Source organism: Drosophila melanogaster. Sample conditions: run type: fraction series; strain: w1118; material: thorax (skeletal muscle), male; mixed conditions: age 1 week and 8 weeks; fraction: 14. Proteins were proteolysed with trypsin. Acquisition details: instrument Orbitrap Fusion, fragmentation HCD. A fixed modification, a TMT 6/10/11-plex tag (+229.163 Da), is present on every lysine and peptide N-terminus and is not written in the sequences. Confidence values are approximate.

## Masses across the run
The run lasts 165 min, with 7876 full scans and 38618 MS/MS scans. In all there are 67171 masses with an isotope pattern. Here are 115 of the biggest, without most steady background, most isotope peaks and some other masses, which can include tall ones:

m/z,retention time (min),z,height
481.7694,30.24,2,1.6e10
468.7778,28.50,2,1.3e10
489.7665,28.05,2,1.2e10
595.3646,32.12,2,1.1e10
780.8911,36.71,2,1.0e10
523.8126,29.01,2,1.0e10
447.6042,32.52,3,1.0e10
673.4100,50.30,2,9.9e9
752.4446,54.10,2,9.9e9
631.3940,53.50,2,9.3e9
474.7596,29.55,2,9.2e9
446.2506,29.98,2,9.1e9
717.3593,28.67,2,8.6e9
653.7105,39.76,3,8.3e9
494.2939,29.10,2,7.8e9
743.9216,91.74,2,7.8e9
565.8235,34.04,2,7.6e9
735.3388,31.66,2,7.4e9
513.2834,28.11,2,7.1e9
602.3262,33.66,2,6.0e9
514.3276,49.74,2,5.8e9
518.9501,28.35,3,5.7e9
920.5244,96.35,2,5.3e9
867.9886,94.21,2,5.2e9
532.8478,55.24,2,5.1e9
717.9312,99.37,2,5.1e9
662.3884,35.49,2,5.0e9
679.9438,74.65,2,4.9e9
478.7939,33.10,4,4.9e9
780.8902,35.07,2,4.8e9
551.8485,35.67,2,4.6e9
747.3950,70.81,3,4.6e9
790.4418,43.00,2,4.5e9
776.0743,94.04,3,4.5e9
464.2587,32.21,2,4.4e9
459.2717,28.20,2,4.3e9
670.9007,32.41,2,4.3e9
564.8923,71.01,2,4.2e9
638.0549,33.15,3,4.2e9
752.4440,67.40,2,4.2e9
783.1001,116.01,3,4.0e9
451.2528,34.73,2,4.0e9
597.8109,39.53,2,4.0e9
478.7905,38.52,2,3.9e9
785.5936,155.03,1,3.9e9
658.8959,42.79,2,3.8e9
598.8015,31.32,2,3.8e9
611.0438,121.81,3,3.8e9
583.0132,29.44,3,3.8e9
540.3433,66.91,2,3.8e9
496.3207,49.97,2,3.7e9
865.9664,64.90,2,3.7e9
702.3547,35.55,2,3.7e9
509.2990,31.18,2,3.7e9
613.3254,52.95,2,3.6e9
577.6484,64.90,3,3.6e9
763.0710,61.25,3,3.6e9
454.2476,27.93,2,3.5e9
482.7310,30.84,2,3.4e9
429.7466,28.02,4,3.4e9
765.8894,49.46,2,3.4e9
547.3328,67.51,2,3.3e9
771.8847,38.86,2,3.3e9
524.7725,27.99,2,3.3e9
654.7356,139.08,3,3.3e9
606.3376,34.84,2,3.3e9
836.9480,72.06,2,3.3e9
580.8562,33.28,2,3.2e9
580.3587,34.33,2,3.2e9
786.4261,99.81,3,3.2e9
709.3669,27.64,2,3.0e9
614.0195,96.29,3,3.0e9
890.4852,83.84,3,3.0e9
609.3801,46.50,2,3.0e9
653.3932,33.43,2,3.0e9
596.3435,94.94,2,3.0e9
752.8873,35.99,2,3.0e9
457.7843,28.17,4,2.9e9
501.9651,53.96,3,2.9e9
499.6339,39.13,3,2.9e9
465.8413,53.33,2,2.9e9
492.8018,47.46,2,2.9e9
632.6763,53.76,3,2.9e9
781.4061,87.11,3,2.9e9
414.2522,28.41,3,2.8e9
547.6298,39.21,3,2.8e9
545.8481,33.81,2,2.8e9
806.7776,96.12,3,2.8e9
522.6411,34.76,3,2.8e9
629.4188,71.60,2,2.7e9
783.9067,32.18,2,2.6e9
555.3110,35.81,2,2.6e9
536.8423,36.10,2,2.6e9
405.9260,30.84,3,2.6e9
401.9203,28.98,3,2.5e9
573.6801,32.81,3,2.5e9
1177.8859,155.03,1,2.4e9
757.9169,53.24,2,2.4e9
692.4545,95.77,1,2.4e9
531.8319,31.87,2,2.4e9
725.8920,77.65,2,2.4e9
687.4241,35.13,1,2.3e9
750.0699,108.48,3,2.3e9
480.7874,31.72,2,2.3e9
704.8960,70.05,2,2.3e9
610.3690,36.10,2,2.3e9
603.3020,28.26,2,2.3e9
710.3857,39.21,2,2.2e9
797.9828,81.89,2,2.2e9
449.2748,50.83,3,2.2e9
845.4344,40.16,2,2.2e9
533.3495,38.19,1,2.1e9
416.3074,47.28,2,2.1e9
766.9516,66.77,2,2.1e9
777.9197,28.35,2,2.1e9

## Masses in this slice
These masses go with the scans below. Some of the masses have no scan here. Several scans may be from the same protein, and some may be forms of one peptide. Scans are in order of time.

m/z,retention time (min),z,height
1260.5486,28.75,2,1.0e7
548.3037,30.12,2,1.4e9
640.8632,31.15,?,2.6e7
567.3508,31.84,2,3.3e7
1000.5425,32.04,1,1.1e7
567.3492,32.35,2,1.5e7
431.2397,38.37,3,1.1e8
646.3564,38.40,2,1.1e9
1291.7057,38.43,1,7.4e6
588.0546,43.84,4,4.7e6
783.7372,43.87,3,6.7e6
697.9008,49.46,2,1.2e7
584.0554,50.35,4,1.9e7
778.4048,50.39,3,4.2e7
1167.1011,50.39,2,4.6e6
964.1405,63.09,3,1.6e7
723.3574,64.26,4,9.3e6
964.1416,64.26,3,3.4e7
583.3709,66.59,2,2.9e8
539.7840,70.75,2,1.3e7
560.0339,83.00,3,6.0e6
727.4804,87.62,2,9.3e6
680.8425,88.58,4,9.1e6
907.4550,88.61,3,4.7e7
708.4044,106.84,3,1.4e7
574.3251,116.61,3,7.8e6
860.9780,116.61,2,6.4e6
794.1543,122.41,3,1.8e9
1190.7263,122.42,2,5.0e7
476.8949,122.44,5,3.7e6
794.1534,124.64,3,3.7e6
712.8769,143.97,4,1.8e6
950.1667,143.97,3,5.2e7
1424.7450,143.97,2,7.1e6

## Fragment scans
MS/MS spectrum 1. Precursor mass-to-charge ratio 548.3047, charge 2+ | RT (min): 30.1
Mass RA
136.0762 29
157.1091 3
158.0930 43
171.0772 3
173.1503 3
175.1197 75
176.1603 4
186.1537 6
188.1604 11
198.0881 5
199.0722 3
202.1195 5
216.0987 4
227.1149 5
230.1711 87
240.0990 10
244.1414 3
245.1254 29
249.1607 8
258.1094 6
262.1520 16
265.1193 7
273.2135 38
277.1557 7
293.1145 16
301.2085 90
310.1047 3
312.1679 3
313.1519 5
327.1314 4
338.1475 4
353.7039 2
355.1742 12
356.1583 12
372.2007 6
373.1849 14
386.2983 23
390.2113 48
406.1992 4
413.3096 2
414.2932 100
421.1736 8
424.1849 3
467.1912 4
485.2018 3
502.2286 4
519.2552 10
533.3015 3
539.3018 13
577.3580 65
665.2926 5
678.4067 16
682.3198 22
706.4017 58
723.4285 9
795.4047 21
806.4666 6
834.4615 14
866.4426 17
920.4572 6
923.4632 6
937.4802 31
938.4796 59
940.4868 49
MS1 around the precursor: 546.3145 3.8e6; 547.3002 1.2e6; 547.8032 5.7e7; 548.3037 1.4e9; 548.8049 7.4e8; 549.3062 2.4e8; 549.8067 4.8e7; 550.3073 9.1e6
Ranked matches:
1. AIYEQSR | near certain
Protein: Protein hu-li tai shao (hts, Q02645)
Annotation: 136.0762: immonium Y, 157.1091: y1-H2O, 158.0930: y1-NH3, 175.1197: y1, 198.0881: int. QS-H2O, 216.0987: int. QS, 230.1711: whole tag, 240.0990: int. EQ-H2O, 244.1414: y2-H2O, 245.1254: y2-NH3, 249.1607: int. IY-CO, 258.1094: int. EQ, 262.1520: y2, 265.1193: int. YE-CO, 273.2135: a1, 277.1557: int. IY, 293.1145: int. YE, 301.2085: b1, 372.2007: y3-H2O, 373.1849: y3-NH3, 386.2983: a2, 390.2113: y3, 406.1992: int. IYE, 414.2932: b2, 421.1736: int. YEQ, 502.2286: y4-NH3, 519.2552: y4, 539.3018: precursor-H2O++, 577.3580: b3, 665.2926: y5-NH3, 678.4067: a4, 682.3198: y5, 706.4017: b4, 795.4047: y6, 806.4666: a5, 834.4615: b5

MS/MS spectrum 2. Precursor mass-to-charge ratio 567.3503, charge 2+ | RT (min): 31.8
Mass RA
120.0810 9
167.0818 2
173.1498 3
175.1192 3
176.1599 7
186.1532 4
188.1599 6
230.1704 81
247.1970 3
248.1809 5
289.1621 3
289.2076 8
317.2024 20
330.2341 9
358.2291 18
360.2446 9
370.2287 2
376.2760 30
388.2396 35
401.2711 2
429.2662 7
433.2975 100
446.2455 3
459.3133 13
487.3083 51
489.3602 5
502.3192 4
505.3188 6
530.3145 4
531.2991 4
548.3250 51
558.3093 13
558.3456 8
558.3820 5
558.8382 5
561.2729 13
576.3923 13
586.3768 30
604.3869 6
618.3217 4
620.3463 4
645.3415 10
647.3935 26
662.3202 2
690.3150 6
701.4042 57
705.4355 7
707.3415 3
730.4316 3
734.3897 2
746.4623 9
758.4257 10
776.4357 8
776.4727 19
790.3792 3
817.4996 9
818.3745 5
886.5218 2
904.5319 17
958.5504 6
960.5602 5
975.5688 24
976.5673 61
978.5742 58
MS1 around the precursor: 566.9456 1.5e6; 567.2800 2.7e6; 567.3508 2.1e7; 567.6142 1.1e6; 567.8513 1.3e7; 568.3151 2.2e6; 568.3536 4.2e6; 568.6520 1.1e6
Ranked matches:
1. GAATVEK | near certain
Protein: a variant or close relative of Protein hu-li tai shao (hts, Q02645)
Annotation: 230.1704: whole tag, 330.2341: a2, 358.2291: b2, 376.2760: y1, 401.2711: a3, 429.2662: b3, 487.3083: y2-H2O, 502.3192: a4, 505.3188: y2, 530.3145: b4, 558.3456: precursor-H2O++, 558.8382: precursor-NH3++, 586.3768: y3-H2O, 604.3869: y3, 705.4355: y4, 730.4316: a6, 758.4257: b6, 776.4727: y5

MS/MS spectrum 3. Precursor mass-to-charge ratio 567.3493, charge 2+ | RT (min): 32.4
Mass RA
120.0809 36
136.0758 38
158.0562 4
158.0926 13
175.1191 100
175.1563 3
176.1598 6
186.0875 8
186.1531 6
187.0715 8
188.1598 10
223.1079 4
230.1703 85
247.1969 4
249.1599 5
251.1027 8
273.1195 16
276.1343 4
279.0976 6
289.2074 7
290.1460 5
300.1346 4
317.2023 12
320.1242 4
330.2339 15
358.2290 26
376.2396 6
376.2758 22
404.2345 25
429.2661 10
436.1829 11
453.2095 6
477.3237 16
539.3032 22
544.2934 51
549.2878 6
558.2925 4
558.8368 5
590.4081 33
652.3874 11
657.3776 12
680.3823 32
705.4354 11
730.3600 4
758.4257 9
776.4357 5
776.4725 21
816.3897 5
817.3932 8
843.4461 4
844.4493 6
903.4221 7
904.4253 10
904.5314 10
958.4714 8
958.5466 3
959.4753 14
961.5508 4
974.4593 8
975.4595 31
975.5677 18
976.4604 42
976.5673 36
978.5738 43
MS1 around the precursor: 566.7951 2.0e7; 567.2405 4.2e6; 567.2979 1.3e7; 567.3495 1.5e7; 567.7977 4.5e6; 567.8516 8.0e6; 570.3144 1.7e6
Same precursor as scan 2. Recurring here: scan 2's b2, b3, b6, y1, y4 and y5.
Ranked matches:
1. GAATVEK | very likely
Protein: a variant or close relative of Protein hu-li tai shao (hts, Q02645)
Annotation: 230.1703: whole tag, 330.2339: a2, 358.2290: b2, 376.2758: y1, 429.2661: b3, 558.8368: precursor-NH3++, 705.4354: y4, 758.4257: b6, 776.4725: y5

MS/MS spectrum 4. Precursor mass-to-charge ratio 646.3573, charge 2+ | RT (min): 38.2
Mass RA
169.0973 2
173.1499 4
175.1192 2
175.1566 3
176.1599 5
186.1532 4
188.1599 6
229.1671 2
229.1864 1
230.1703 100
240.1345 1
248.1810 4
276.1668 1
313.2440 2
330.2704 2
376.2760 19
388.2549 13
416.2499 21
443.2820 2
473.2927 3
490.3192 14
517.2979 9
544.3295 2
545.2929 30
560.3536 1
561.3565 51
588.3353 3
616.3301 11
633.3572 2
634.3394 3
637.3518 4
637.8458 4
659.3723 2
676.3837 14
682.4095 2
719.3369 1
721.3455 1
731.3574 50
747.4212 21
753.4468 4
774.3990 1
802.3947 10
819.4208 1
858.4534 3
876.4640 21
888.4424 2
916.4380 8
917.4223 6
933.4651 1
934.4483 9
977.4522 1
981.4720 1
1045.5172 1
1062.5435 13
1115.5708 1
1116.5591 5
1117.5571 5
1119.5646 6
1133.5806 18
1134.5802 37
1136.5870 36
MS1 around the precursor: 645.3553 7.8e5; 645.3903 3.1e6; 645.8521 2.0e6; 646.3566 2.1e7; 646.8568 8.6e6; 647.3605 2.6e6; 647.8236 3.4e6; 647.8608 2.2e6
Ranked matches:
1. WEADANK | near certain
Protein: GH25425p (Dmel\CG6180, Q9VK60)
Annotation: 230.1703: whole tag, 376.2760: y1, 388.2549: a1, 416.2499: b1, 473.2927: y2-NH3, 490.3192: y2, 517.2979: a2, 544.3295: y3-NH3, 545.2929: b2, 561.3565: y3, 588.3353: a3, 616.3301: b3, 637.3518: precursor-H2O++, 637.8458: precursor-NH3++, 676.3837: y4, 731.3574: b4, 747.4212: y5, 774.3990: a5, 802.3947: b5, 858.4534: y6-H2O, 876.4640: y6, 888.4424: a6, 916.4380: b6

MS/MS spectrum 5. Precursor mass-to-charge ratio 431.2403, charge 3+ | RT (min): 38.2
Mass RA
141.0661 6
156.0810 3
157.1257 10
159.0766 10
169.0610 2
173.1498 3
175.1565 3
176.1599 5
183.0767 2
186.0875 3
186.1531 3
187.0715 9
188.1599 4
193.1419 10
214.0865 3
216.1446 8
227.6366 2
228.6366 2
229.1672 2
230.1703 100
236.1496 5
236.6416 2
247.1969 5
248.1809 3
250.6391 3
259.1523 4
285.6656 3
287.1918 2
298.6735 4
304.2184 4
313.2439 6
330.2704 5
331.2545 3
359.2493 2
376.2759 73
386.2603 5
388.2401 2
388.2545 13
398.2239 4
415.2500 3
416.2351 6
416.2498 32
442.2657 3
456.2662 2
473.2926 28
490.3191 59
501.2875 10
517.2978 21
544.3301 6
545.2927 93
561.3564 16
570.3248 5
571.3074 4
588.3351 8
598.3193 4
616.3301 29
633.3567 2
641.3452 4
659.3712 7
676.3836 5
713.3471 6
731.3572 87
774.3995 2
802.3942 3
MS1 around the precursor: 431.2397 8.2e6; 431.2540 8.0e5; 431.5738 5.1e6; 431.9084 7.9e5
Same neutral mass as scan 4, in a different charge state and at about the same time. Shared peaks include that scan's b2, b3, b4, b5, y1, y2, y3 and y4.
Ranked matches:
1. WEADANK | near certain
Protein: GH25425p (Dmel\CG6180, Q9VK60)
Annotation: 159.0766: int. AD-CO, 186.0875: int. AN, 187.0715: int. AD, 230.1703: whole tag, 359.2493: y1-NH3, 376.2759: y1, 388.2545: a1, 416.2498: b1, 473.2926: y2-NH3, 490.3191: y2, 517.2978: a2, 544.3301: y3-NH3, 545.2927: b2, 561.3564: y3, 588.3351: a3, 598.3193: b3-H2O, 616.3301: b3, 676.3836: y4, 713.3471: b4-H2O, 731.3572: b4, 774.3995: a5, 802.3942: b5

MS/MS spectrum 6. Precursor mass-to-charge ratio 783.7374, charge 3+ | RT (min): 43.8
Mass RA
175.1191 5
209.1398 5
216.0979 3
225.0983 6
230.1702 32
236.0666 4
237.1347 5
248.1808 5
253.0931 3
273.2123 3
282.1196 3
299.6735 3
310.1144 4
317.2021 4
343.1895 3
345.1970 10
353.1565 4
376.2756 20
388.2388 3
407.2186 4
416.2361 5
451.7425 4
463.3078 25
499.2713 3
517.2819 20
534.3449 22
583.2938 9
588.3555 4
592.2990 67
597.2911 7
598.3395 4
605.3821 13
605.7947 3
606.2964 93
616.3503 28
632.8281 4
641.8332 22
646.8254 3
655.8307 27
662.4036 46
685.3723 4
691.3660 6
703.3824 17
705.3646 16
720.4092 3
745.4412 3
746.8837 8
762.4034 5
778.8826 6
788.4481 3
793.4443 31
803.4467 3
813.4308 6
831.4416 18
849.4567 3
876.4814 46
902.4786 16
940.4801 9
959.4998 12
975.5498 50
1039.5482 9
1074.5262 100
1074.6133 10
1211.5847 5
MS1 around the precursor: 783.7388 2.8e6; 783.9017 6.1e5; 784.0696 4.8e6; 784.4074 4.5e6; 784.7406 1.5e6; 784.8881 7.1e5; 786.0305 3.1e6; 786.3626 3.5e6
Ranked matches:
1. DATVSQAGDHVVM(ox)MGAASK | near certain
Protein: Protein hu-li tai shao (hts, Q02645)
Annotation: 209.1398: int. HV-CO, 216.0979: int. SQ, 225.0983: int. DH-CO, 230.1702: whole tag, 237.1347: int. HV, 253.0931: int. DH, 310.1144: int. GDH, 317.2021: a1, 345.1970: b1, 376.2756: y1, 388.2388: a2, 416.2361: b2, 463.3078: y2, 499.2713: b3-H2O, 517.2819: b3, 534.3449: y3, 588.3555: y4-NH3, 597.2911: b10-H2O++, 598.3395: b4-H2O, 605.3821: y4, 606.2964: b10++, 616.3503: b4, 646.8254: b11-H2O++, 655.8307: b11++, 662.4036: y5, 685.3723: b5-H2O, 703.3824: b5, 705.3646: b12++, 762.4034: precursor-CH4SO+++, 778.8826: b13++, 793.4443: y6, 803.4467: a6, 813.4308: b6-H2O, 831.4416: b6, 876.4814: y7-CH4SO, 902.4786: b7, 940.4801: y7, 959.4998: b8, 975.5498: y8-CH4SO, 1039.5482: y8, 1074.5262: b9, 1074.6133: y9-CH4SO, 1211.5847: b10

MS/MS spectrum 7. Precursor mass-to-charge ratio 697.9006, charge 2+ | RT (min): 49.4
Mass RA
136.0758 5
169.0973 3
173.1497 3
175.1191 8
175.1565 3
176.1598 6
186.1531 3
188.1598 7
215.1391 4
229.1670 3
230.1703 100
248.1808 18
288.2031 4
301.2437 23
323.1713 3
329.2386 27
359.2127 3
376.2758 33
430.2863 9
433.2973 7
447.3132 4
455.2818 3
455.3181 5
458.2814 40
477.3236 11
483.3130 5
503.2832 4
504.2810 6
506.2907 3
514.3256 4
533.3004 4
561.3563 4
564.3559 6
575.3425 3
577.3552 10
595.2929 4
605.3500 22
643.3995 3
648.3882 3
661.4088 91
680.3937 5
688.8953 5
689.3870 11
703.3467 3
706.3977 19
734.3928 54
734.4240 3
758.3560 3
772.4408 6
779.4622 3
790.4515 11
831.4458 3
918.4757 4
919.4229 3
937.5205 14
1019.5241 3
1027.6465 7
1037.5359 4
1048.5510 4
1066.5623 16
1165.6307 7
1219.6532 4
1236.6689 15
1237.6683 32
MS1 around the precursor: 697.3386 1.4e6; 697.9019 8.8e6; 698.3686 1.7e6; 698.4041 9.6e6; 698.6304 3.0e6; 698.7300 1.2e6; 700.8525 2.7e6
Ranked matches:
1. VEFEPSTK | near certain
Protein: Uncharacterized protein, isoform B (BcDNA:RH52355, A0A0B4K8A8)
Annotation: 230.1703: whole tag, 301.2437: a1, 329.2386: b1, 376.2758: y1, 430.2863: a2, 458.2814: b2, 477.3236: y2, 564.3559: y3, 577.3552: a3, 605.3500: b3, 643.3995: y4-H2O, 661.4088: y4, 688.8953: precursor-H2O++, 689.3870: precursor-NH3++, 706.3977: a4, 734.3928: b4, 772.4408: y5-H2O, 790.4515: y5, 831.4458: b5, 918.4757: b6, 937.5205: y6, 1019.5241: b7, 1048.5510: y7-H2O, 1066.5623: y7

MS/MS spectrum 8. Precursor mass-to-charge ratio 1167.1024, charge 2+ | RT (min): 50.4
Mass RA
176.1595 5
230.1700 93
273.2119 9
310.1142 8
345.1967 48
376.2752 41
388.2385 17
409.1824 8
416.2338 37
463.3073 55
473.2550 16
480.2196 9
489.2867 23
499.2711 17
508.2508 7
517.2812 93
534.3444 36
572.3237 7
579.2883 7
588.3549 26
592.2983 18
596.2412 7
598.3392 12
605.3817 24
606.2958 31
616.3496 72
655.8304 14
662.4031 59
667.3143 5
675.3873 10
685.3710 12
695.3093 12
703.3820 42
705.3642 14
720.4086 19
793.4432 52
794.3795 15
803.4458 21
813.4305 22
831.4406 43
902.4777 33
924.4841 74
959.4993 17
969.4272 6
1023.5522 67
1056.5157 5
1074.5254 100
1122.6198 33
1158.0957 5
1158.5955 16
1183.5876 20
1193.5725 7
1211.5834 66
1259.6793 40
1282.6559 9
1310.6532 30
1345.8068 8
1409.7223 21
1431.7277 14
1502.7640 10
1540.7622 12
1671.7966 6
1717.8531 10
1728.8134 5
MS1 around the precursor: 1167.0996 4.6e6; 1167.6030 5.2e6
Compared with scan 6, the neutral mass is about 16.00 Da lighter. Recurring here: scan 6's b11++, b12++, y1, y2, y3, y4, y5 and y6. Moved by the same mass: scan 6's y7 to 924.4841, y8 to 1023.5522.
Ranked matches:
1. DATVSQAGDHVVMMGAASK | near certain
Protein: Protein hu-li tai shao (hts, Q02645)
Annotation: 230.1700: whole tag, 310.1142: int. GDH, 345.1967: b1, 376.2752: y1, 388.2385: a2, 409.1824: int. GDHV, 416.2338: b2, 463.3073: y2, 489.2867: a3, 499.2711: b3-H2O, 517.2812: b3, 534.3444: y3, 588.3549: y4-NH3, 598.3392: b4-H2O, 605.3817: y4, 606.2958: b10++, 616.3496: b4, 655.8304: b11++, 662.4031: y5, 675.3873: a5, 685.3710: b5-H2O, 703.3820: b5, 705.3642: b12++, 793.4432: y6, 803.4458: a6, 813.4305: b6-H2O, 831.4406: b6, 902.4777: b7, 924.4841: y7, 959.4993: b8, 1023.5522: y8, 1056.5157: b9-H2O, 1074.5254: b9, 1122.6198: y9, 1158.0957: precursor-H2O++, 1158.5955: precursor-NH3++, 1183.5876: a10, 1193.5725: b10-H2O, 1211.5834: b10, 1259.6793: y10, 1282.6559: a11, 1310.6532: b11, 1409.7223: b12, 1431.7277: y12, 1502.7640: y13, 1540.7622: b13, 1671.7966: b14, 1717.8531: y15, 1728.8134: b15

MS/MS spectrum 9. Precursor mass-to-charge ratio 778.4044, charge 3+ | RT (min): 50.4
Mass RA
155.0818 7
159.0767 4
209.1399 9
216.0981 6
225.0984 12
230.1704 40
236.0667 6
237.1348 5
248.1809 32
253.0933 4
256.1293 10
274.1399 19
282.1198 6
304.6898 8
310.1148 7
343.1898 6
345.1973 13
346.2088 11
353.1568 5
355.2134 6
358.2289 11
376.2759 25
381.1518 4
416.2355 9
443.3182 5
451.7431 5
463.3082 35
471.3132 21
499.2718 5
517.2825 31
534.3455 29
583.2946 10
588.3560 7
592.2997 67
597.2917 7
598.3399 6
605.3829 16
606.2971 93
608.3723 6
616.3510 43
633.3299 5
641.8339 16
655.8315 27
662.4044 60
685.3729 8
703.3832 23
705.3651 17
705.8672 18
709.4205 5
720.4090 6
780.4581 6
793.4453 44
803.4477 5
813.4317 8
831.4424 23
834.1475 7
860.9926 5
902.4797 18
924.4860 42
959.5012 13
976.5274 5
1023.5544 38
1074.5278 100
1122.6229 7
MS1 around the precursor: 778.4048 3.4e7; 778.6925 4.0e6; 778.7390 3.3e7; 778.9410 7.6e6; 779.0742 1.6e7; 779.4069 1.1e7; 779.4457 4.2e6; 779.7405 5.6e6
The same neutral mass as scan 8, in a different charge state and at about the same time. Recurring here: that scan's y2, y3, y4, y5, y6, y7, y8 and y9.
Ranked matches:
1. DATVSQAGDHVVMMGAASK | near certain
Protein: Protein hu-li tai shao (hts, Q02645)
Annotation: 159.0767: int. AS, 209.1399: int. HV-CO, 216.0981: int. SQ, 225.0984: int. DH-CO, 230.1704: whole tag, 237.1348: int. HV, 253.0933: int. DH, 310.1148: int. GDH, 345.1973: b1, 376.2759: y1, 381.1518: int. AGDH, 416.2355: b2, 463.3082: y2, 499.2718: b3-H2O, 517.2825: b3, 534.3455: y3, 588.3560: y4-NH3, 597.2917: b10-H2O++, 598.3399: b4-H2O, 605.3829: y4, 606.2971: b10++, 616.3510: b4, 655.8315: b11++, 662.4044: y5, 685.3729: b5-H2O, 703.3832: b5, 705.3651: b12++, 705.8672: b12++ iso1, 793.4453: y6, 803.4477: a6, 813.4317: b6-H2O, 831.4424: b6, 902.4797: b7, 924.4860: y7, 959.5012: b8, 1023.5544: y8, 1074.5278: b9, 1122.6229: y9

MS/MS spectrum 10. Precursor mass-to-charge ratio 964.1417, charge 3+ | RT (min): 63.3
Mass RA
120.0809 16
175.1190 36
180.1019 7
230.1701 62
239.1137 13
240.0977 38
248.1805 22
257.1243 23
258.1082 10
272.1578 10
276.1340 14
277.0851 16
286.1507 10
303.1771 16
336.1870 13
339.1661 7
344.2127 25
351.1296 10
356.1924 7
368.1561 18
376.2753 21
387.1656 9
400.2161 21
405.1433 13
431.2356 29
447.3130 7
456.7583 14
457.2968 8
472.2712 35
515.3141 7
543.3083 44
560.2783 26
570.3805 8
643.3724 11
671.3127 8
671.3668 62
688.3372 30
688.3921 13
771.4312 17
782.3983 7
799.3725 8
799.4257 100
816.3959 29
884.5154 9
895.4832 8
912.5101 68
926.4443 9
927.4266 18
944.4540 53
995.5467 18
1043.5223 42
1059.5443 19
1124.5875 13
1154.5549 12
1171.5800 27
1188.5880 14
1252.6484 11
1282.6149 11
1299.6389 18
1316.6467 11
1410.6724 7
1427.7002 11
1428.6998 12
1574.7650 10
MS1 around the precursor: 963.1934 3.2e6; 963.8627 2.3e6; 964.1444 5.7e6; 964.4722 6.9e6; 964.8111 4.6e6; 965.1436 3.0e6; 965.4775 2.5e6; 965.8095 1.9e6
Ranked matches:
1. NQAQQLM(ox)EQFQQQVQQQEQQR | near certain
Protein: Crystallin, isoform A (Crys, Q9VKE2)
Annotation: 120.0809: immonium F, 175.1190: y1, 230.1701: whole tag, 240.0977: int. EQ-H2O, 257.1243: int. QQ, 258.1082: int. EQ, 276.1340: int. QF, 277.0851: int. M(ox)E, 286.1507: y2-NH3, 303.1771: y2, 344.2127: b1, 356.1924: int. QQV, 405.1433: int. M(ox)EQ, 431.2356: y3, 472.2712: b2, 515.3141: a3, 543.3083: b3, 560.2783: y4, 643.3724: a4, 671.3127: y5-NH3, 671.3668: b4, 688.3372: y5, 771.4312: a5, 782.3983: b5-NH3, 799.3725: y6-NH3, 799.4257: b5, 816.3959: y6, 884.5154: a6, 895.4832: b6-NH3, 912.5101: b6, 926.4443: y7-H2O, 927.4266: y7-NH3, 944.4540: y7, 995.5467: b7-CH4SO, 1043.5223: y8, 1059.5443: b7, 1124.5875: b8-CH4SO, 1154.5549: y9-NH3, 1171.5800: y9, 1188.5880: b8, 1252.6484: b9-CH4SO, 1282.6149: y10-NH3, 1299.6389: y10, 1316.6467: b9, 1410.6724: y11-NH3, 1427.7002: y11, 1428.6998: y11 iso1, 1574.7650: y12

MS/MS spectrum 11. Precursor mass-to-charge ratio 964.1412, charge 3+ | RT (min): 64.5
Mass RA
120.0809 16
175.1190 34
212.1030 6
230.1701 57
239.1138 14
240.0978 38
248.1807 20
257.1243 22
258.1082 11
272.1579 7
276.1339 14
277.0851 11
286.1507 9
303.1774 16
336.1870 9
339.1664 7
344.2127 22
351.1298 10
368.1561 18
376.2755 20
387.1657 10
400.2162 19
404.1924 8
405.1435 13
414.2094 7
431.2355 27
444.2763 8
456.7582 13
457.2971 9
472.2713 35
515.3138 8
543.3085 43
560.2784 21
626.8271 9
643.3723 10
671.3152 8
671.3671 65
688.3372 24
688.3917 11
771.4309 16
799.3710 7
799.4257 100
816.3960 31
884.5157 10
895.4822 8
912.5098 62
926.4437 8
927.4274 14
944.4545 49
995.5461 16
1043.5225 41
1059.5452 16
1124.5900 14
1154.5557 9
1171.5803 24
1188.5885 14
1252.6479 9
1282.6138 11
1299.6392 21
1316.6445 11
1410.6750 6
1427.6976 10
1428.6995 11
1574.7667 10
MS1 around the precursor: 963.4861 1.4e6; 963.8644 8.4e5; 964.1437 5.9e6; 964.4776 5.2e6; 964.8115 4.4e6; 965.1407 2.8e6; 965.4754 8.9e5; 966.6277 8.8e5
Same precursor as scan 10. The peaks in common include that scan's y5, y6, y7, y8, y9, y10, y11 and y12.
Ranked matches:
1. NQAQQLM(ox)EQFQQQVQQQEQQR | near certain
Protein: Crystallin, isoform A (Crys, Q9VKE2)
Annotation: 120.0809: immonium F, 175.1190: y1, 230.1701: whole tag, 240.0978: int. EQ-H2O, 257.1243: int. QQ, 258.1082: int. EQ, 276.1339: int. QF, 277.0851: int. M(ox)E, 286.1507: y2-NH3, 303.1774: y2, 344.2127: b1, 404.1924: int. QFQ, 405.1435: int. M(ox)EQ, 414.2094: y3-NH3, 431.2355: y3, 444.2763: a2, 472.2713: b2, 515.3138: a3, 543.3085: b3, 560.2784: y4, 643.3723: a4, 671.3152: y5-NH3, 671.3671: b4, 688.3372: y5, 771.4309: a5, 799.3710: y6-NH3, 799.4257: b5, 816.3960: y6, 884.5157: a6, 895.4822: b6-NH3, 912.5098: b6, 926.4437: y7-H2O, 927.4274: y7-NH3, 944.4545: y7, 995.5461: b7-CH4SO, 1043.5225: y8, 1059.5452: b7, 1124.5900: b8-CH4SO, 1154.5557: y9-NH3, 1171.5803: y9, 1188.5885: b8, 1252.6479: b9-CH4SO, 1282.6138: y10-NH3, 1299.6392: y10, 1316.6445: b9, 1410.6750: y11-NH3, 1427.6976: y11, 1428.6995: y11 iso1, 1574.7667: y12

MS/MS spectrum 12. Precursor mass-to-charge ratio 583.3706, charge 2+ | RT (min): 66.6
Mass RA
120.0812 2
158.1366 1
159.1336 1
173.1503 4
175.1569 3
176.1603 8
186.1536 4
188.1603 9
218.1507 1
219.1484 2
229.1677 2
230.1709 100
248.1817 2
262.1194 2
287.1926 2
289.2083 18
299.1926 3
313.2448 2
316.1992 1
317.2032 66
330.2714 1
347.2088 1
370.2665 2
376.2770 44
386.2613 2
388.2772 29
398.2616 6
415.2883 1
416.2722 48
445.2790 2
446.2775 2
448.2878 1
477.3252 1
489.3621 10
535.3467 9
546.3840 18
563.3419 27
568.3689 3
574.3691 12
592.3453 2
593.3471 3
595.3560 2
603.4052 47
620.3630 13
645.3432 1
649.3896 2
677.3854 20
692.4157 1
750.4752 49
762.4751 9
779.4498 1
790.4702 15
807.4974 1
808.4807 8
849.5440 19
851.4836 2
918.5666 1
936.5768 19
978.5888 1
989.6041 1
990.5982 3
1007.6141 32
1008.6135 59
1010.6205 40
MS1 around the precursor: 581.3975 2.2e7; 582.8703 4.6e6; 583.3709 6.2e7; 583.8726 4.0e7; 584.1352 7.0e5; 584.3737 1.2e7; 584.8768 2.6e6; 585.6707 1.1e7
Ranked matches:
1. SVFGGLK | near certain
Protein: LD03592p (Snap29, Q9W1I8)
Annotation: 120.0812: immonium F, 230.1709: whole tag, 262.1194: int. FGG, 289.2083: a1, 317.2032: b1, 376.2770: y1, 388.2772: a2, 398.2616: b2-H2O, 416.2722: b2, 489.3621: y2, 535.3467: a3, 546.3840: y3, 563.3419: b3, 574.3691: precursor-H2O++, 603.4052: y4, 620.3630: b4, 649.3896: a5, 677.3854: b5, 750.4752: y5, 762.4751: a6, 790.4702: b6, 849.5440: y6

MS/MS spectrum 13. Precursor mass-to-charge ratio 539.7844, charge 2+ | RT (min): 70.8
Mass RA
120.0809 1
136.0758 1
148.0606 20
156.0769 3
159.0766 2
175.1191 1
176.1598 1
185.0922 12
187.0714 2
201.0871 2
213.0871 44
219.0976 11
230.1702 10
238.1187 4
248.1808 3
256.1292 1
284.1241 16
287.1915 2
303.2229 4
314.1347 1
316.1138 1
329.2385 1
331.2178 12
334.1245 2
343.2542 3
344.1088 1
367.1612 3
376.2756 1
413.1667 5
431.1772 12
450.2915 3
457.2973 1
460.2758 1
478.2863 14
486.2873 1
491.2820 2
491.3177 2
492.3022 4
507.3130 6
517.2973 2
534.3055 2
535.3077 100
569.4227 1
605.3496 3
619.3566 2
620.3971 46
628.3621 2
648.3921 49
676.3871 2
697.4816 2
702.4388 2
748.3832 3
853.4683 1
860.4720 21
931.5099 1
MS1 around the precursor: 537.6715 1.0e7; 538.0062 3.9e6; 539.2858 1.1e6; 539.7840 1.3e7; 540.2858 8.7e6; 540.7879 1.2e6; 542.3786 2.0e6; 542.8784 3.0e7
Ranked matches:
1. TFGIPDAE | near certain
Protein: Periodic tryptophan protein 1 homolog (nclb, A1Z8D0)
Annotation: 120.0809: immonium F, 148.0606: y1, 159.0766: int. DA-CO, 185.0922: int. PD-CO, 187.0714: int. DA, 201.0871: y2-H2O, 213.0871: int. PD, 219.0976: y2, 230.1702: whole tag, 284.1241: int. PDA, 303.2229: a1, 316.1138: y3-H2O, 331.2178: b1, 334.1245: y3, 413.1667: y4-H2O, 431.1772: y4, 450.2915: a2, 460.2758: b2-H2O, 478.2863: b2, 507.3130: a3, 517.2973: b3-H2O, 535.3077: b3, 620.3971: a4, 648.3921: b4, 860.4720: b6, 931.5099: b7

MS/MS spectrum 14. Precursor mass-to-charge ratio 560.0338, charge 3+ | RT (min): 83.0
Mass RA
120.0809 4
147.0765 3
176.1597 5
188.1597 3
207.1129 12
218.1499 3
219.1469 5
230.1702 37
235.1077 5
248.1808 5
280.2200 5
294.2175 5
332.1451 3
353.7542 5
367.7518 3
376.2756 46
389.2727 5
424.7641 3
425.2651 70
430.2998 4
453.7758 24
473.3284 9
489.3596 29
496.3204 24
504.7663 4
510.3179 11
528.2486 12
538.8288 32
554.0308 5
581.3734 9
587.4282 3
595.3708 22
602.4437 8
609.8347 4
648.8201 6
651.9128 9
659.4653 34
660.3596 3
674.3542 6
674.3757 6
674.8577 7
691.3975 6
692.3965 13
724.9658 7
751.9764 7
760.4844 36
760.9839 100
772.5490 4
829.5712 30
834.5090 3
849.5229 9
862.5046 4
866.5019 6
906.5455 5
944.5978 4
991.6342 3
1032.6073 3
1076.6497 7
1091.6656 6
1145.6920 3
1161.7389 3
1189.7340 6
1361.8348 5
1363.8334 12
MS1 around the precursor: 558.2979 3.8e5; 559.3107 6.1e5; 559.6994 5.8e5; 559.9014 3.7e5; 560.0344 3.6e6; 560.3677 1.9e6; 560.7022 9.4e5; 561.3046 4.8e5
Ranked matches:
1. KFDGIGLIK | near certain
Protein: GH20802p (Dmel\CG2233, Q9W3L4)
Annotation: 120.0809: immonium F, 230.1702: whole tag, 294.2175: b1++, 367.7518: b2++, 376.2756: y1, 425.2651: b3++, 453.7758: b4++, 489.3596: y2, 510.3179: b5++, 538.8288: b6++, 554.0308: precursor-H2O+++, 587.4282: b1, 595.3708: b7++, 602.4437: y3, 651.9128: b8++, 659.4653: y4, 772.5490: y5, 829.5712: y6, 849.5229: b3, 906.5455: b4, 944.5978: y7, 1076.6497: b6, 1091.6656: y8, 1161.7389: a7, 1189.7340: b7

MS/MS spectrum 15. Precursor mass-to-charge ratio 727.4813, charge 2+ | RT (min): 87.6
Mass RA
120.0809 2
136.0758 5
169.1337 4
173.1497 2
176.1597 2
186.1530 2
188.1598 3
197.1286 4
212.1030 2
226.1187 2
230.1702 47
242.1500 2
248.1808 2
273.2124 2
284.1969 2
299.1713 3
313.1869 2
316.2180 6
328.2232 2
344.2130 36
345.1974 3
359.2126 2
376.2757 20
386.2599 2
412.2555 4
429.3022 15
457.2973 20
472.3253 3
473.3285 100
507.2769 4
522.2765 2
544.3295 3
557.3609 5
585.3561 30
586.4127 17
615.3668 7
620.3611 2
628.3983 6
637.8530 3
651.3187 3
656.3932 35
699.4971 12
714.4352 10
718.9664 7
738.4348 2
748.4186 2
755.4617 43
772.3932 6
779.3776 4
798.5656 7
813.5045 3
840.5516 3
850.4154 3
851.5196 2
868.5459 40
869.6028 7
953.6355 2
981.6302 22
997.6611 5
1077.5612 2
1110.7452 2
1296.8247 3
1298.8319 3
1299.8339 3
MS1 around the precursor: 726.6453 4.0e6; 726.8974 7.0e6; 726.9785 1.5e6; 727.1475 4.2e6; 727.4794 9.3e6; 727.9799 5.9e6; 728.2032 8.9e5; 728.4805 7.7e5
Ranked matches:
1. NLAQVLIPK | toss-up
2. NALQVLIPK | long shot
These differ by one swap of neighbours.
Annotation for the first candidate: 230.1702: whole tag, 299.1713: int. AQV, 313.1869: int. LAQ, 316.2180: a1, 344.2130: b1, 376.2757: y1, 412.2555: int. LAQV, 429.3022: a2, 457.2973: b2, 473.3285: y2, 586.4127: y3, 628.3983: a4, 656.3932: b4, 699.4971: y4, 718.9664: precursor-NH3++, 738.4348: b5-NH3, 755.4617: b5, 798.5656: y5, 840.5516: a6, 851.5196: b6-NH3, 868.5459: b6, 953.6355: a7, 981.6302: b7, 997.6611: y7, 1110.7452: y8

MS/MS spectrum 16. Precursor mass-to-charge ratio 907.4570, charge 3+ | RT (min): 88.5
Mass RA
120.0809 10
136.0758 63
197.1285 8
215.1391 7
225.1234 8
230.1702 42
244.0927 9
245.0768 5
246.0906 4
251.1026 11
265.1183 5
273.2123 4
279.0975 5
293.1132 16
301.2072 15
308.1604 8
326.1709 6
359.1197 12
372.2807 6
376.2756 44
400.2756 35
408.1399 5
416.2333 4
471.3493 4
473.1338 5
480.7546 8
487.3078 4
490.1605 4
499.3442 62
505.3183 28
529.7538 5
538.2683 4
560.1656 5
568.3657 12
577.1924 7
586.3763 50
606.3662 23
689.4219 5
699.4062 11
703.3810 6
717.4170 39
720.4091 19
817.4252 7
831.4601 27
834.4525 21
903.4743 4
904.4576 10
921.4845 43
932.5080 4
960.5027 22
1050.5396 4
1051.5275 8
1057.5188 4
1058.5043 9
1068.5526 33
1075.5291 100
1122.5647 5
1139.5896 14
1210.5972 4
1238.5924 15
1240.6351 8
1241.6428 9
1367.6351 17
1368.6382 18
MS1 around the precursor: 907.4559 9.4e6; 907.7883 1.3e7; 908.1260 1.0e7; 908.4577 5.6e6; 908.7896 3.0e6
Ranked matches:
1. AVVSMNEDYELTAFSNNTEK | near certain
Protein: Phosphatidylglycerophosphatase and protein-tyrosine phosphatase 1 (PTPMT1, Q86BN8)
Annotation: 120.0809: immonium F, 136.0758: immonium Y, 197.1285: int. LT-H2O, 215.1391: int. LT, 230.1702: whole tag, 244.0927: int. NE, 245.0768: int. ED, 246.0906: int. MN, 251.1026: int. DY-CO, 265.1183: int. YE-CO, 273.2123: a1, 279.0975: int. DY, 293.1132: int. YE, 301.2072: b1, 359.1197: int. NED, 372.2807: a2, 376.2756: y1, 400.2756: b2, 408.1399: int. EDY, 471.3493: a3, 487.3078: y2-H2O, 490.1605: int. MNED, 499.3442: b3, 505.3183: y2, 568.3657: b4-H2O, 586.3763: b4, 606.3662: y3, 689.4219: a5, 699.4062: b5-H2O, 703.3810: y4-NH3, 717.4170: b5, 720.4091: y4, 817.4252: y5-NH3, 831.4601: b6, 834.4525: y5, 903.4743: y6-H2O, 904.4576: y6-NH3, 921.4845: y6, 932.5080: a7, 960.5027: b7, 1050.5396: y7-H2O, 1051.5275: y7-NH3, 1057.5188: b8-H2O, 1058.5043: b8-NH3, 1068.5526: y7, 1075.5291: b8, 1122.5647: y8-NH3, 1139.5896: y8, 1210.5972: a9, 1238.5924: b9, 1240.6351: y9, 1241.6428: y9 iso1, 1367.6351: b10, 1368.6382: b10 iso1

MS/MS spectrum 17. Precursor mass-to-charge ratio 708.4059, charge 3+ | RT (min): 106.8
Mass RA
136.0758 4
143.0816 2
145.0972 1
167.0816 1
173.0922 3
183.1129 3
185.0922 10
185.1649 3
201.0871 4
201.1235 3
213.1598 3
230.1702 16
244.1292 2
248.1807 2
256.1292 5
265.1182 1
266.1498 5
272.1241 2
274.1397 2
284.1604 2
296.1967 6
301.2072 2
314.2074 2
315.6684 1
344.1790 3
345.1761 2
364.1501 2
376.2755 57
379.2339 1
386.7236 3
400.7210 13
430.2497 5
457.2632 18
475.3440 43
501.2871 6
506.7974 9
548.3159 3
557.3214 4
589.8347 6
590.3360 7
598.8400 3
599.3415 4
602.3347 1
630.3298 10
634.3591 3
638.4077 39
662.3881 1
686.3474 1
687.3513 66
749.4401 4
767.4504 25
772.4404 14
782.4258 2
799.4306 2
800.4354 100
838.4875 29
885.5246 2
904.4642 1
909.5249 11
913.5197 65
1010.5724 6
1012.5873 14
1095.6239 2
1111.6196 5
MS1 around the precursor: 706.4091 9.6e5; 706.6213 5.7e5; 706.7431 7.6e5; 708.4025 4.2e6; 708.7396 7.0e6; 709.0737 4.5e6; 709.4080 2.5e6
Ranked matches:
1. AEAEGILVTTAAEYVK | near certain
Protein: Exosome complex exonuclease RRP44 (Dis3-RA, I1WYH0)
Annotation: 136.0758: immonium Y, 143.0816: int. AA, 145.0972: int. TA-CO, 173.0922: int. TA, 183.1129: int. VT-H2O, 185.1649: int. LV-CO, 201.0871: int. EA, 201.1235: int. VT, 213.1598: int. LV, 230.1702: whole tag, 244.1292: int. TAA, 256.1292: int. TTA-H2O, 272.1241: int. AAE, 274.1397: int. TTA, 296.1967: int. LVT-H2O, 301.2072: b1, 314.2074: int. LVT, 345.1761: int. TTAA, 364.1501: int. AEY, 376.2755: y1, 430.2497: b2, 475.3440: y2, 501.2871: b3, 602.3347: a4, 630.3298: b4, 638.4077: y3, 662.3881: y10++, 687.3513: b5, 749.4401: y4-H2O, 767.4504: y4, 772.4404: a6, 782.4258: b6-H2O, 800.4354: b6, 838.4875: y5, 885.5246: a7, 909.5249: y6, 913.5197: b7, 1010.5724: y7, 1012.5873: b8, 1095.6239: b9-H2O, 1111.6196: y8

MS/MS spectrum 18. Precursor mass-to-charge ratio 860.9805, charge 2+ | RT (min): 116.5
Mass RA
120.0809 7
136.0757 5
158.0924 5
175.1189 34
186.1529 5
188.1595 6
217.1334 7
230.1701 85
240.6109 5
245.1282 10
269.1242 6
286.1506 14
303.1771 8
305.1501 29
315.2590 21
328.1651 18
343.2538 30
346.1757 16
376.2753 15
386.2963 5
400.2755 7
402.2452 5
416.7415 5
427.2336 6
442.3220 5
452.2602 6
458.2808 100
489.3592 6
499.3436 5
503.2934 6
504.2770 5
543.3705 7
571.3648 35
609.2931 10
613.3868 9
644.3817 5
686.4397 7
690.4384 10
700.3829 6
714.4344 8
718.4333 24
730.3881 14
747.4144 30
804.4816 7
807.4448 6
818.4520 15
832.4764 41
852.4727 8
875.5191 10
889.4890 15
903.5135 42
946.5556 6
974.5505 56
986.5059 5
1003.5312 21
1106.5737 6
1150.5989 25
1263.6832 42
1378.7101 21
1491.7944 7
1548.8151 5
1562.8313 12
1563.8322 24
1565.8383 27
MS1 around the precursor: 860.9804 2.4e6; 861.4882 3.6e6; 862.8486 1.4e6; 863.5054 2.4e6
Ranked matches:
1. LDLFNAAPFTVQR | near certain
Protein: Serine/threonine-protein phosphatase 4 regulatory subunit 2 (PPP4R2r, Q9W2U4)
Annotation: 120.0809: immonium F, 158.0924: y1-NH3, 175.1189: y1, 217.1334: int. PF-CO, 230.1701: whole tag, 245.1282: int. PF, 286.1506: y2-NH3, 303.1771: y2, 315.2590: a1, 328.1651: int. PFT-H2O, 343.2538: b1, 346.1757: int. PFT, 402.2452: y3, 458.2808: b2, 503.2934: y4, 543.3705: a3, 571.3648: b3, 690.4384: a4, 718.4333: b4, 730.3881: y6-NH3, 747.4144: y6, 804.4816: a5, 818.4520: y7, 832.4764: b5, 852.4727: precursor-NH3++, 875.5191: a6, 889.4890: y8, 903.5135: b6, 946.5556: a7, 974.5505: b7, 986.5059: y9-NH3, 1003.5312: y9, 1150.5989: y10, 1263.6832: y11, 1378.7101: y12

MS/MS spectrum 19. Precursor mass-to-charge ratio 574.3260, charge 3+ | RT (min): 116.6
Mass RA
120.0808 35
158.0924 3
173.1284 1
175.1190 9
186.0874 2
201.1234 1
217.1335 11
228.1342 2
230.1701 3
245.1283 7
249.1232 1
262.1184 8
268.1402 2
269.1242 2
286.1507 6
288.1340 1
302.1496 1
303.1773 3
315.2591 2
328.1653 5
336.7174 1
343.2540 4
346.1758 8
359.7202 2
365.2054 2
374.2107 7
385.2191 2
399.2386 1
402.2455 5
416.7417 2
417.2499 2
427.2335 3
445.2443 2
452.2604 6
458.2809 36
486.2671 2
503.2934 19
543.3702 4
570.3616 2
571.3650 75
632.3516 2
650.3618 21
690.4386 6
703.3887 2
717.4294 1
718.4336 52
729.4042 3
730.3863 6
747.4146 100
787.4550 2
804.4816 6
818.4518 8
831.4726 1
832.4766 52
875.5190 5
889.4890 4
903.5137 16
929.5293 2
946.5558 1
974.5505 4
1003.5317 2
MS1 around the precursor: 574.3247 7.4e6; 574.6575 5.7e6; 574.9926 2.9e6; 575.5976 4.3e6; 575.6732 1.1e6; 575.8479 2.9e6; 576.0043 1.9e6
The same neutral mass as scan 18, at another charge and at about the same time. Recurring here: that scan's y1, y2, y3, y4, y6, y7, y8 and y9.
Ranked matches:
1. LDLFNAAPFTVQR | near certain
Protein: Serine/threonine-protein phosphatase 4 regulatory subunit 2 (PPP4R2r, Q9W2U4)
Annotation: 120.0808: immonium F, 158.0924: y1-NH3, 173.1284: int. TV-CO, 175.1190: y1, 186.0874: int. NA, 201.1234: int. TV, 217.1335: int. PF-CO, 228.1342: int. VQ, 230.1701: whole tag, 245.1283: int. PF, 249.1232: int. FT, 262.1184: int. FN, 286.1507: y2-NH3, 303.1773: y2, 315.2591: a1, 328.1653: int. PFT-H2O, 343.2540: b1, 346.1758: int. PFT, 365.2054: y6-H2O++, 374.2107: y6++, 385.2191: y3-NH3, 402.2455: y3, 445.2443: y8++, 458.2809: b2, 486.2671: y4-NH3, 503.2934: y4, 543.3702: a3, 571.3650: b3, 632.3516: y11++, 650.3618: y5, 690.4386: a4, 718.4336: b4, 729.4042: y6-H2O, 730.3863: y6-NH3, 747.4146: y6, 804.4816: a5, 818.4518: y7, 832.4766: b5, 875.5190: a6, 889.4890: y8, 903.5137: b6, 946.5558: a7, 974.5505: b7, 1003.5317: y9

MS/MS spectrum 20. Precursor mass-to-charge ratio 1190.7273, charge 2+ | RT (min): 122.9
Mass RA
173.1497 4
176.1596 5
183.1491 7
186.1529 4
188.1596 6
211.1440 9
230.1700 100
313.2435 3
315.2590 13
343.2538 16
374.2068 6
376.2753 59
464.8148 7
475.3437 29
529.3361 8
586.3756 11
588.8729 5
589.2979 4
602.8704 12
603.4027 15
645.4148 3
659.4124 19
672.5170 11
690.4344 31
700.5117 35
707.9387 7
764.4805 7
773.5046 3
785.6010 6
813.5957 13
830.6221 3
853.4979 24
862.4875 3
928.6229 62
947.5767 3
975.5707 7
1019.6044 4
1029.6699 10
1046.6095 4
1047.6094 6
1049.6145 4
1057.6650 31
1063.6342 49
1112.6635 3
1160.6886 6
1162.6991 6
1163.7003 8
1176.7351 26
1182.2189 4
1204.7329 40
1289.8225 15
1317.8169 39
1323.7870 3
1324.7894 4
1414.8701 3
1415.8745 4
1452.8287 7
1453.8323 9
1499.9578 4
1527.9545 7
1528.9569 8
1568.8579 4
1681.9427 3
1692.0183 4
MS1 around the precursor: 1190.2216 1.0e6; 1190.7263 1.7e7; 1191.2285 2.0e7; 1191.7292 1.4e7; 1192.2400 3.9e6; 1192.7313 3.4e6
Ranked matches:
1. IKLDEFLPIYSQVK | near certain
Protein: Myosin light chain alkali (Mlc1, P06742)
Annotation: 183.1491: int. LP-CO, 211.1440: int. LP, 230.1700: whole tag, 315.2590: a1, 343.2538: b1, 374.2068: int. PIY, 376.2753: y1, 475.3437: y2, 586.3756: y3-NH3, 589.2979: int. PIYSQ, 603.4027: y3, 659.4124: b7++, 672.5170: a2, 690.4344: y4, 700.5117: b2, 707.9387: b8++, 764.4805: b9++, 785.6010: a3, 813.5957: b3, 853.4979: y5, 928.6229: b4, 1019.6044: y13++, 1029.6699: a5, 1046.6095: y7-NH3, 1057.6650: b5, 1063.6342: y7, 1176.7351: a6, 1182.2189: precursor-NH3++, 1204.7329: b6, 1289.8225: a7, 1317.8169: b7, 1323.7870: y9, 1324.7894: y9 iso1, 1414.8701: b8, 1415.8745: b8 iso1, 1452.8287: y10, 1453.8323: y10 iso1, 1499.9578: a9, 1527.9545: b9, 1528.9569: b9 iso1

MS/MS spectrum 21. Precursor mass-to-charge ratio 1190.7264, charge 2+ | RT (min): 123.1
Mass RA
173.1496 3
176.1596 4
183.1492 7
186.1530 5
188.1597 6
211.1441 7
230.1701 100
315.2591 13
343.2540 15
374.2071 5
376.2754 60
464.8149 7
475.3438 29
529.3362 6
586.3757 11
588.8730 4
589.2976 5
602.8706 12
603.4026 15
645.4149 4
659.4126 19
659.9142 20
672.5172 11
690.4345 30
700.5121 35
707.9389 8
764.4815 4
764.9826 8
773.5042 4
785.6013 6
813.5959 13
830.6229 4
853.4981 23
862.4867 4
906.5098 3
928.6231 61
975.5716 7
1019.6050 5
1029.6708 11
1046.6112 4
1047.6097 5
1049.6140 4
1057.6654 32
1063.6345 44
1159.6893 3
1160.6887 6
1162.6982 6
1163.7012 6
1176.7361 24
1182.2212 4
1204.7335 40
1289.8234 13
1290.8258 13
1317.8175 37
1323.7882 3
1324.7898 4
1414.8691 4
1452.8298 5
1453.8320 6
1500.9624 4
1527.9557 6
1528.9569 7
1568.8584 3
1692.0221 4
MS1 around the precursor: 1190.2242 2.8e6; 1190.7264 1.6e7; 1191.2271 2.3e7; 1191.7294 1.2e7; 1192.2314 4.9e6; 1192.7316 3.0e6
Same precursor as scan 20 and at about the same time. Shared peaks include that scan's y2, y3, y4, y5, y7, y9, y10 and y13++.
Ranked matches:
1. IKLDEFLPIYSQVK | near certain
Protein: Myosin light chain alkali (Mlc1, P06742)
Annotation: 183.1492: int. LP-CO, 211.1441: int. LP, 230.1701: whole tag, 315.2591: a1, 343.2540: b1, 374.2071: int. PIY, 376.2754: y1, 475.3438: y2, 586.3757: y3-NH3, 589.2976: int. PIYSQ, 603.4026: y3, 659.4126: b7++, 659.9142: b7++ iso1, 672.5172: a2, 690.4345: y4, 700.5121: b2, 707.9389: b8++, 764.4815: b9++, 785.6013: a3, 813.5959: b3, 853.4981: y5, 928.6231: b4, 1019.6050: y13++, 1029.6708: a5, 1046.6112: y7-NH3, 1047.6097: y7-NH3 iso1, 1057.6654: b5, 1063.6345: y7, 1159.6893: y8-NH3, 1176.7361: a6, 1182.2212: precursor-NH3++, 1204.7335: b6, 1289.8234: a7, 1290.8258: a7 iso1, 1317.8175: b7, 1323.7882: y9, 1324.7898: y9 iso1, 1414.8691: b8, 1452.8298: y10, 1453.8320: y10 iso1, 1527.9557: b9, 1528.9569: b9 iso1

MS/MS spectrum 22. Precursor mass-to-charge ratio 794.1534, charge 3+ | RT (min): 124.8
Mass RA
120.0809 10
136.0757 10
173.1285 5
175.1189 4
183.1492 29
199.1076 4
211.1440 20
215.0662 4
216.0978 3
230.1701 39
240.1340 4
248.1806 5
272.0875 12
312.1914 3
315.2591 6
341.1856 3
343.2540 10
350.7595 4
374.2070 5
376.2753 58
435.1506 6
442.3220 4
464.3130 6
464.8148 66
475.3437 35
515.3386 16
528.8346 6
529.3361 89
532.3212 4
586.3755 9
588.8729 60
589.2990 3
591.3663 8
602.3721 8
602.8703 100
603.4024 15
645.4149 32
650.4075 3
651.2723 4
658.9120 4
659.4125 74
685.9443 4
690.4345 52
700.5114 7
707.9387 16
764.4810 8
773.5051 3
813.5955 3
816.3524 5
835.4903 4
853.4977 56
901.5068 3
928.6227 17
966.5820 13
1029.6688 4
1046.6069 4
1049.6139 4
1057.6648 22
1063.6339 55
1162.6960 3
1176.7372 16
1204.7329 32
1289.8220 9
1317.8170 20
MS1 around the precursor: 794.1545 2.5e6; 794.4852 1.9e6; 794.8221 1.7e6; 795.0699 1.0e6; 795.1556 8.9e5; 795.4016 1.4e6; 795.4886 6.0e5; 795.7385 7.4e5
Same neutral mass as scan 21, in a different charge state, but 2 min later. Shared peaks include scan 21's b8++, b9++, y1, y2, y3, y4, y5 and y7.
Ranked matches:
1. IKLDEFLPIYSQVK | near certain
Protein: Myosin light chain alkali (Mlc1, P06742)
Annotation: 120.0809: immonium F, 136.0757: immonium Y, 183.1492: int. LP-CO, 211.1440: int. LP, 216.0978: int. SQ, 230.1701: whole tag, 315.2591: a1, 343.2540: b1, 350.7595: b2++, 374.2070: int. PIY, 376.2753: y1, 464.8148: b4++, 475.3437: y2, 529.3361: b5++, 532.3212: y7++, 586.3755: y3-NH3, 589.2990: int. PIYSQ, 602.8703: b6++, 603.4024: y3, 650.4075: b7-H2O++, 659.4125: b7++, 690.4345: y4, 700.5114: b2, 707.9387: b8++, 764.4810: b9++, 813.5955: b3, 835.4903: y5-H2O, 853.4977: y5, 928.6227: b4, 966.5820: y6, 1029.6688: a5, 1046.6069: y7-NH3, 1057.6648: b5, 1063.6339: y7, 1176.7372: a6, 1204.7329: b6, 1289.8220: a7, 1317.8170: b7

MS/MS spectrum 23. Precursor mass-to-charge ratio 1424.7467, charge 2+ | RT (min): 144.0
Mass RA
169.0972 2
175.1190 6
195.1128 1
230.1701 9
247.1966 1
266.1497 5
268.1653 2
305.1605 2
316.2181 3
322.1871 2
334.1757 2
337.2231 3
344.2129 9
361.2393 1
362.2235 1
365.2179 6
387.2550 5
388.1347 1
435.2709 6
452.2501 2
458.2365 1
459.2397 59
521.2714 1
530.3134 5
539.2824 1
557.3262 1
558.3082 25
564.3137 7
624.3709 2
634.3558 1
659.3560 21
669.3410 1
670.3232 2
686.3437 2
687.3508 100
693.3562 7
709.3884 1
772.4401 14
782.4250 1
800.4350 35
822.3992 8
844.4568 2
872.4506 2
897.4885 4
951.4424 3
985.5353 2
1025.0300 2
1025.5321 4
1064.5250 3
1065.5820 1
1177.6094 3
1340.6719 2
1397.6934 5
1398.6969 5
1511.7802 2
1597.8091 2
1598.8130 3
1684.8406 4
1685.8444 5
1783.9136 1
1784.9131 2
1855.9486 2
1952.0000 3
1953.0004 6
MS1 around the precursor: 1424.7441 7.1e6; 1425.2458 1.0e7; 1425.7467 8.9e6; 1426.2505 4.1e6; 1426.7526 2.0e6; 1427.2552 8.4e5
Ranked matches:
1. NDVELPPAVSSLGYLLEEEELFR | near certain
Protein: Protein hu-li tai shao (hts, Q02645)
Annotation: 169.0972: int. PA, 175.1190: y1, 195.1128: int. PP, 230.1701: whole tag, 266.1497: int. PPA, 268.1653: int. PAV, 305.1605: y2-NH3, 316.2181: a1, 322.1871: y2, 334.1757: int. LGY, 344.2129: b1, 365.2179: int. PPAV, 388.1347: int. EEE, 435.2709: y3, 452.2501: int. PPAVS, 459.2397: b2, 530.3134: a3, 539.2824: int. PPAVSS, 558.3082: b3, 564.3137: y4, 659.3560: a4, 669.3410: b4-H2O, 670.3232: b4-NH3, 687.3508: b4, 693.3562: y5, 772.4401: a5, 782.4250: b5-H2O, 800.4350: b5, 822.3992: y6, 897.4885: b6, 951.4424: y7, 1025.0300: y18++, 1025.5321: y18++ iso1, 1064.5250: y8, 1065.5820: b8, 1177.6094: y9, 1340.6719: y10, 1397.6934: y11, 1398.6969: y11 iso1, 1597.8091: y13, 1598.8130: y13 iso1, 1684.8406: y14, 1685.8444: y14 iso1, 1783.9136: y15, 1784.9131: y15 iso1, 1952.0000: y17, 1953.0004: y17 iso1

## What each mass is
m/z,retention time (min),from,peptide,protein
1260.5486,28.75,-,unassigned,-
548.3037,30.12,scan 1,AIYEQSR,hts
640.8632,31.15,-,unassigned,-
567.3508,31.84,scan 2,GAATVEK,a variant or close relative of hts
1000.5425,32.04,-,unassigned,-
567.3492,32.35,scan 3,GAATVEK,a variant or close relative of hts
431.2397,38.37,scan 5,WEADANK,GH25425p (Q9VK60)
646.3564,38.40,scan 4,WEADANK,GH25425p (Q9VK60)
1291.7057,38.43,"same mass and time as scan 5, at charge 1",WEADANK,GH25425p (Q9VK60)
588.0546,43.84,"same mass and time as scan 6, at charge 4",DATVSQAGDHVVM(ox)MGAASK,hts
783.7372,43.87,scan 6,DATVSQAGDHVVM(ox)MGAASK,hts
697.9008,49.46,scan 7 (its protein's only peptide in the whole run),VEFEPSTK,"Uncharacterized protein, isoform B (A0A0B4K8A8) (rests on one peptide)"
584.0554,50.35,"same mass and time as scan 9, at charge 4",DATVSQAGDHVVMMGAASK,hts
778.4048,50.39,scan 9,DATVSQAGDHVVMMGAASK,hts
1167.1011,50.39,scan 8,DATVSQAGDHVVMMGAASK,hts
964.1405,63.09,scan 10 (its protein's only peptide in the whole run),NQAQQLM(ox)EQFQQQVQQQEQQR,Crys (rests on one peptide)
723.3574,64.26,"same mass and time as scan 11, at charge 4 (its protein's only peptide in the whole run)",NQAQQLM(ox)EQFQQQVQQQEQQR,Crys (rests on one peptide)
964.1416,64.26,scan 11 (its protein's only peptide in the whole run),NQAQQLM(ox)EQFQQQVQQQEQQR,Crys (rests on one peptide)
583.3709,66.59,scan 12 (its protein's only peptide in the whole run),SVFGGLK,Snap29 (rests on one peptide)
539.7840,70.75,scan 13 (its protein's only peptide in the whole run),TFGIPDAE,nclb (rests on one peptide)
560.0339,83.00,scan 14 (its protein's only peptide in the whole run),KFDGIGLIK,GH20802p (Q9W3L4) (rests on one peptide)
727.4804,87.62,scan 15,NLAQVLIPK (uncertain),-
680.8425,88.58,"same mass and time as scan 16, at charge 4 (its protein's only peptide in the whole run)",AVVSMNEDYELTAFSNNTEK,PTPMT1 (rests on one peptide)
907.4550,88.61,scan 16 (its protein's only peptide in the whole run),AVVSMNEDYELTAFSNNTEK,PTPMT1 (rests on one peptide)
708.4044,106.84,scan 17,AEAEGILVTTAAEYVK,Dis3-RA
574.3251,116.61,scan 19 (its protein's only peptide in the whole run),LDLFNAAPFTVQR,PPP4R2r (rests on one peptide)
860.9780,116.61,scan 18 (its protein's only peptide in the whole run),LDLFNAAPFTVQR,PPP4R2r (rests on one peptide)
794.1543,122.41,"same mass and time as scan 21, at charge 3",IKLDEFLPIYSQVK,Mlc1
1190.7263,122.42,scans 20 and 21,IKLDEFLPIYSQVK,Mlc1
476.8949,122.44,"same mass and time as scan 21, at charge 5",IKLDEFLPIYSQVK,Mlc1
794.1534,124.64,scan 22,IKLDEFLPIYSQVK,Mlc1
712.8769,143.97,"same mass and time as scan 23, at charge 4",NDVELPPAVSSLGYLLEEEELFR,hts
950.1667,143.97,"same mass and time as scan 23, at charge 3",NDVELPPAVSSLGYLLEEEELFR,hts
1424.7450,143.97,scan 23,NDVELPPAVSSLGYLLEEEELFR,hts

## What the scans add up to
- Scans 1, 2, 3, 6, 8, 9 and 23: 4 peptides of Protein hu-li tai shao (hts, Q02645) or of its close relatives.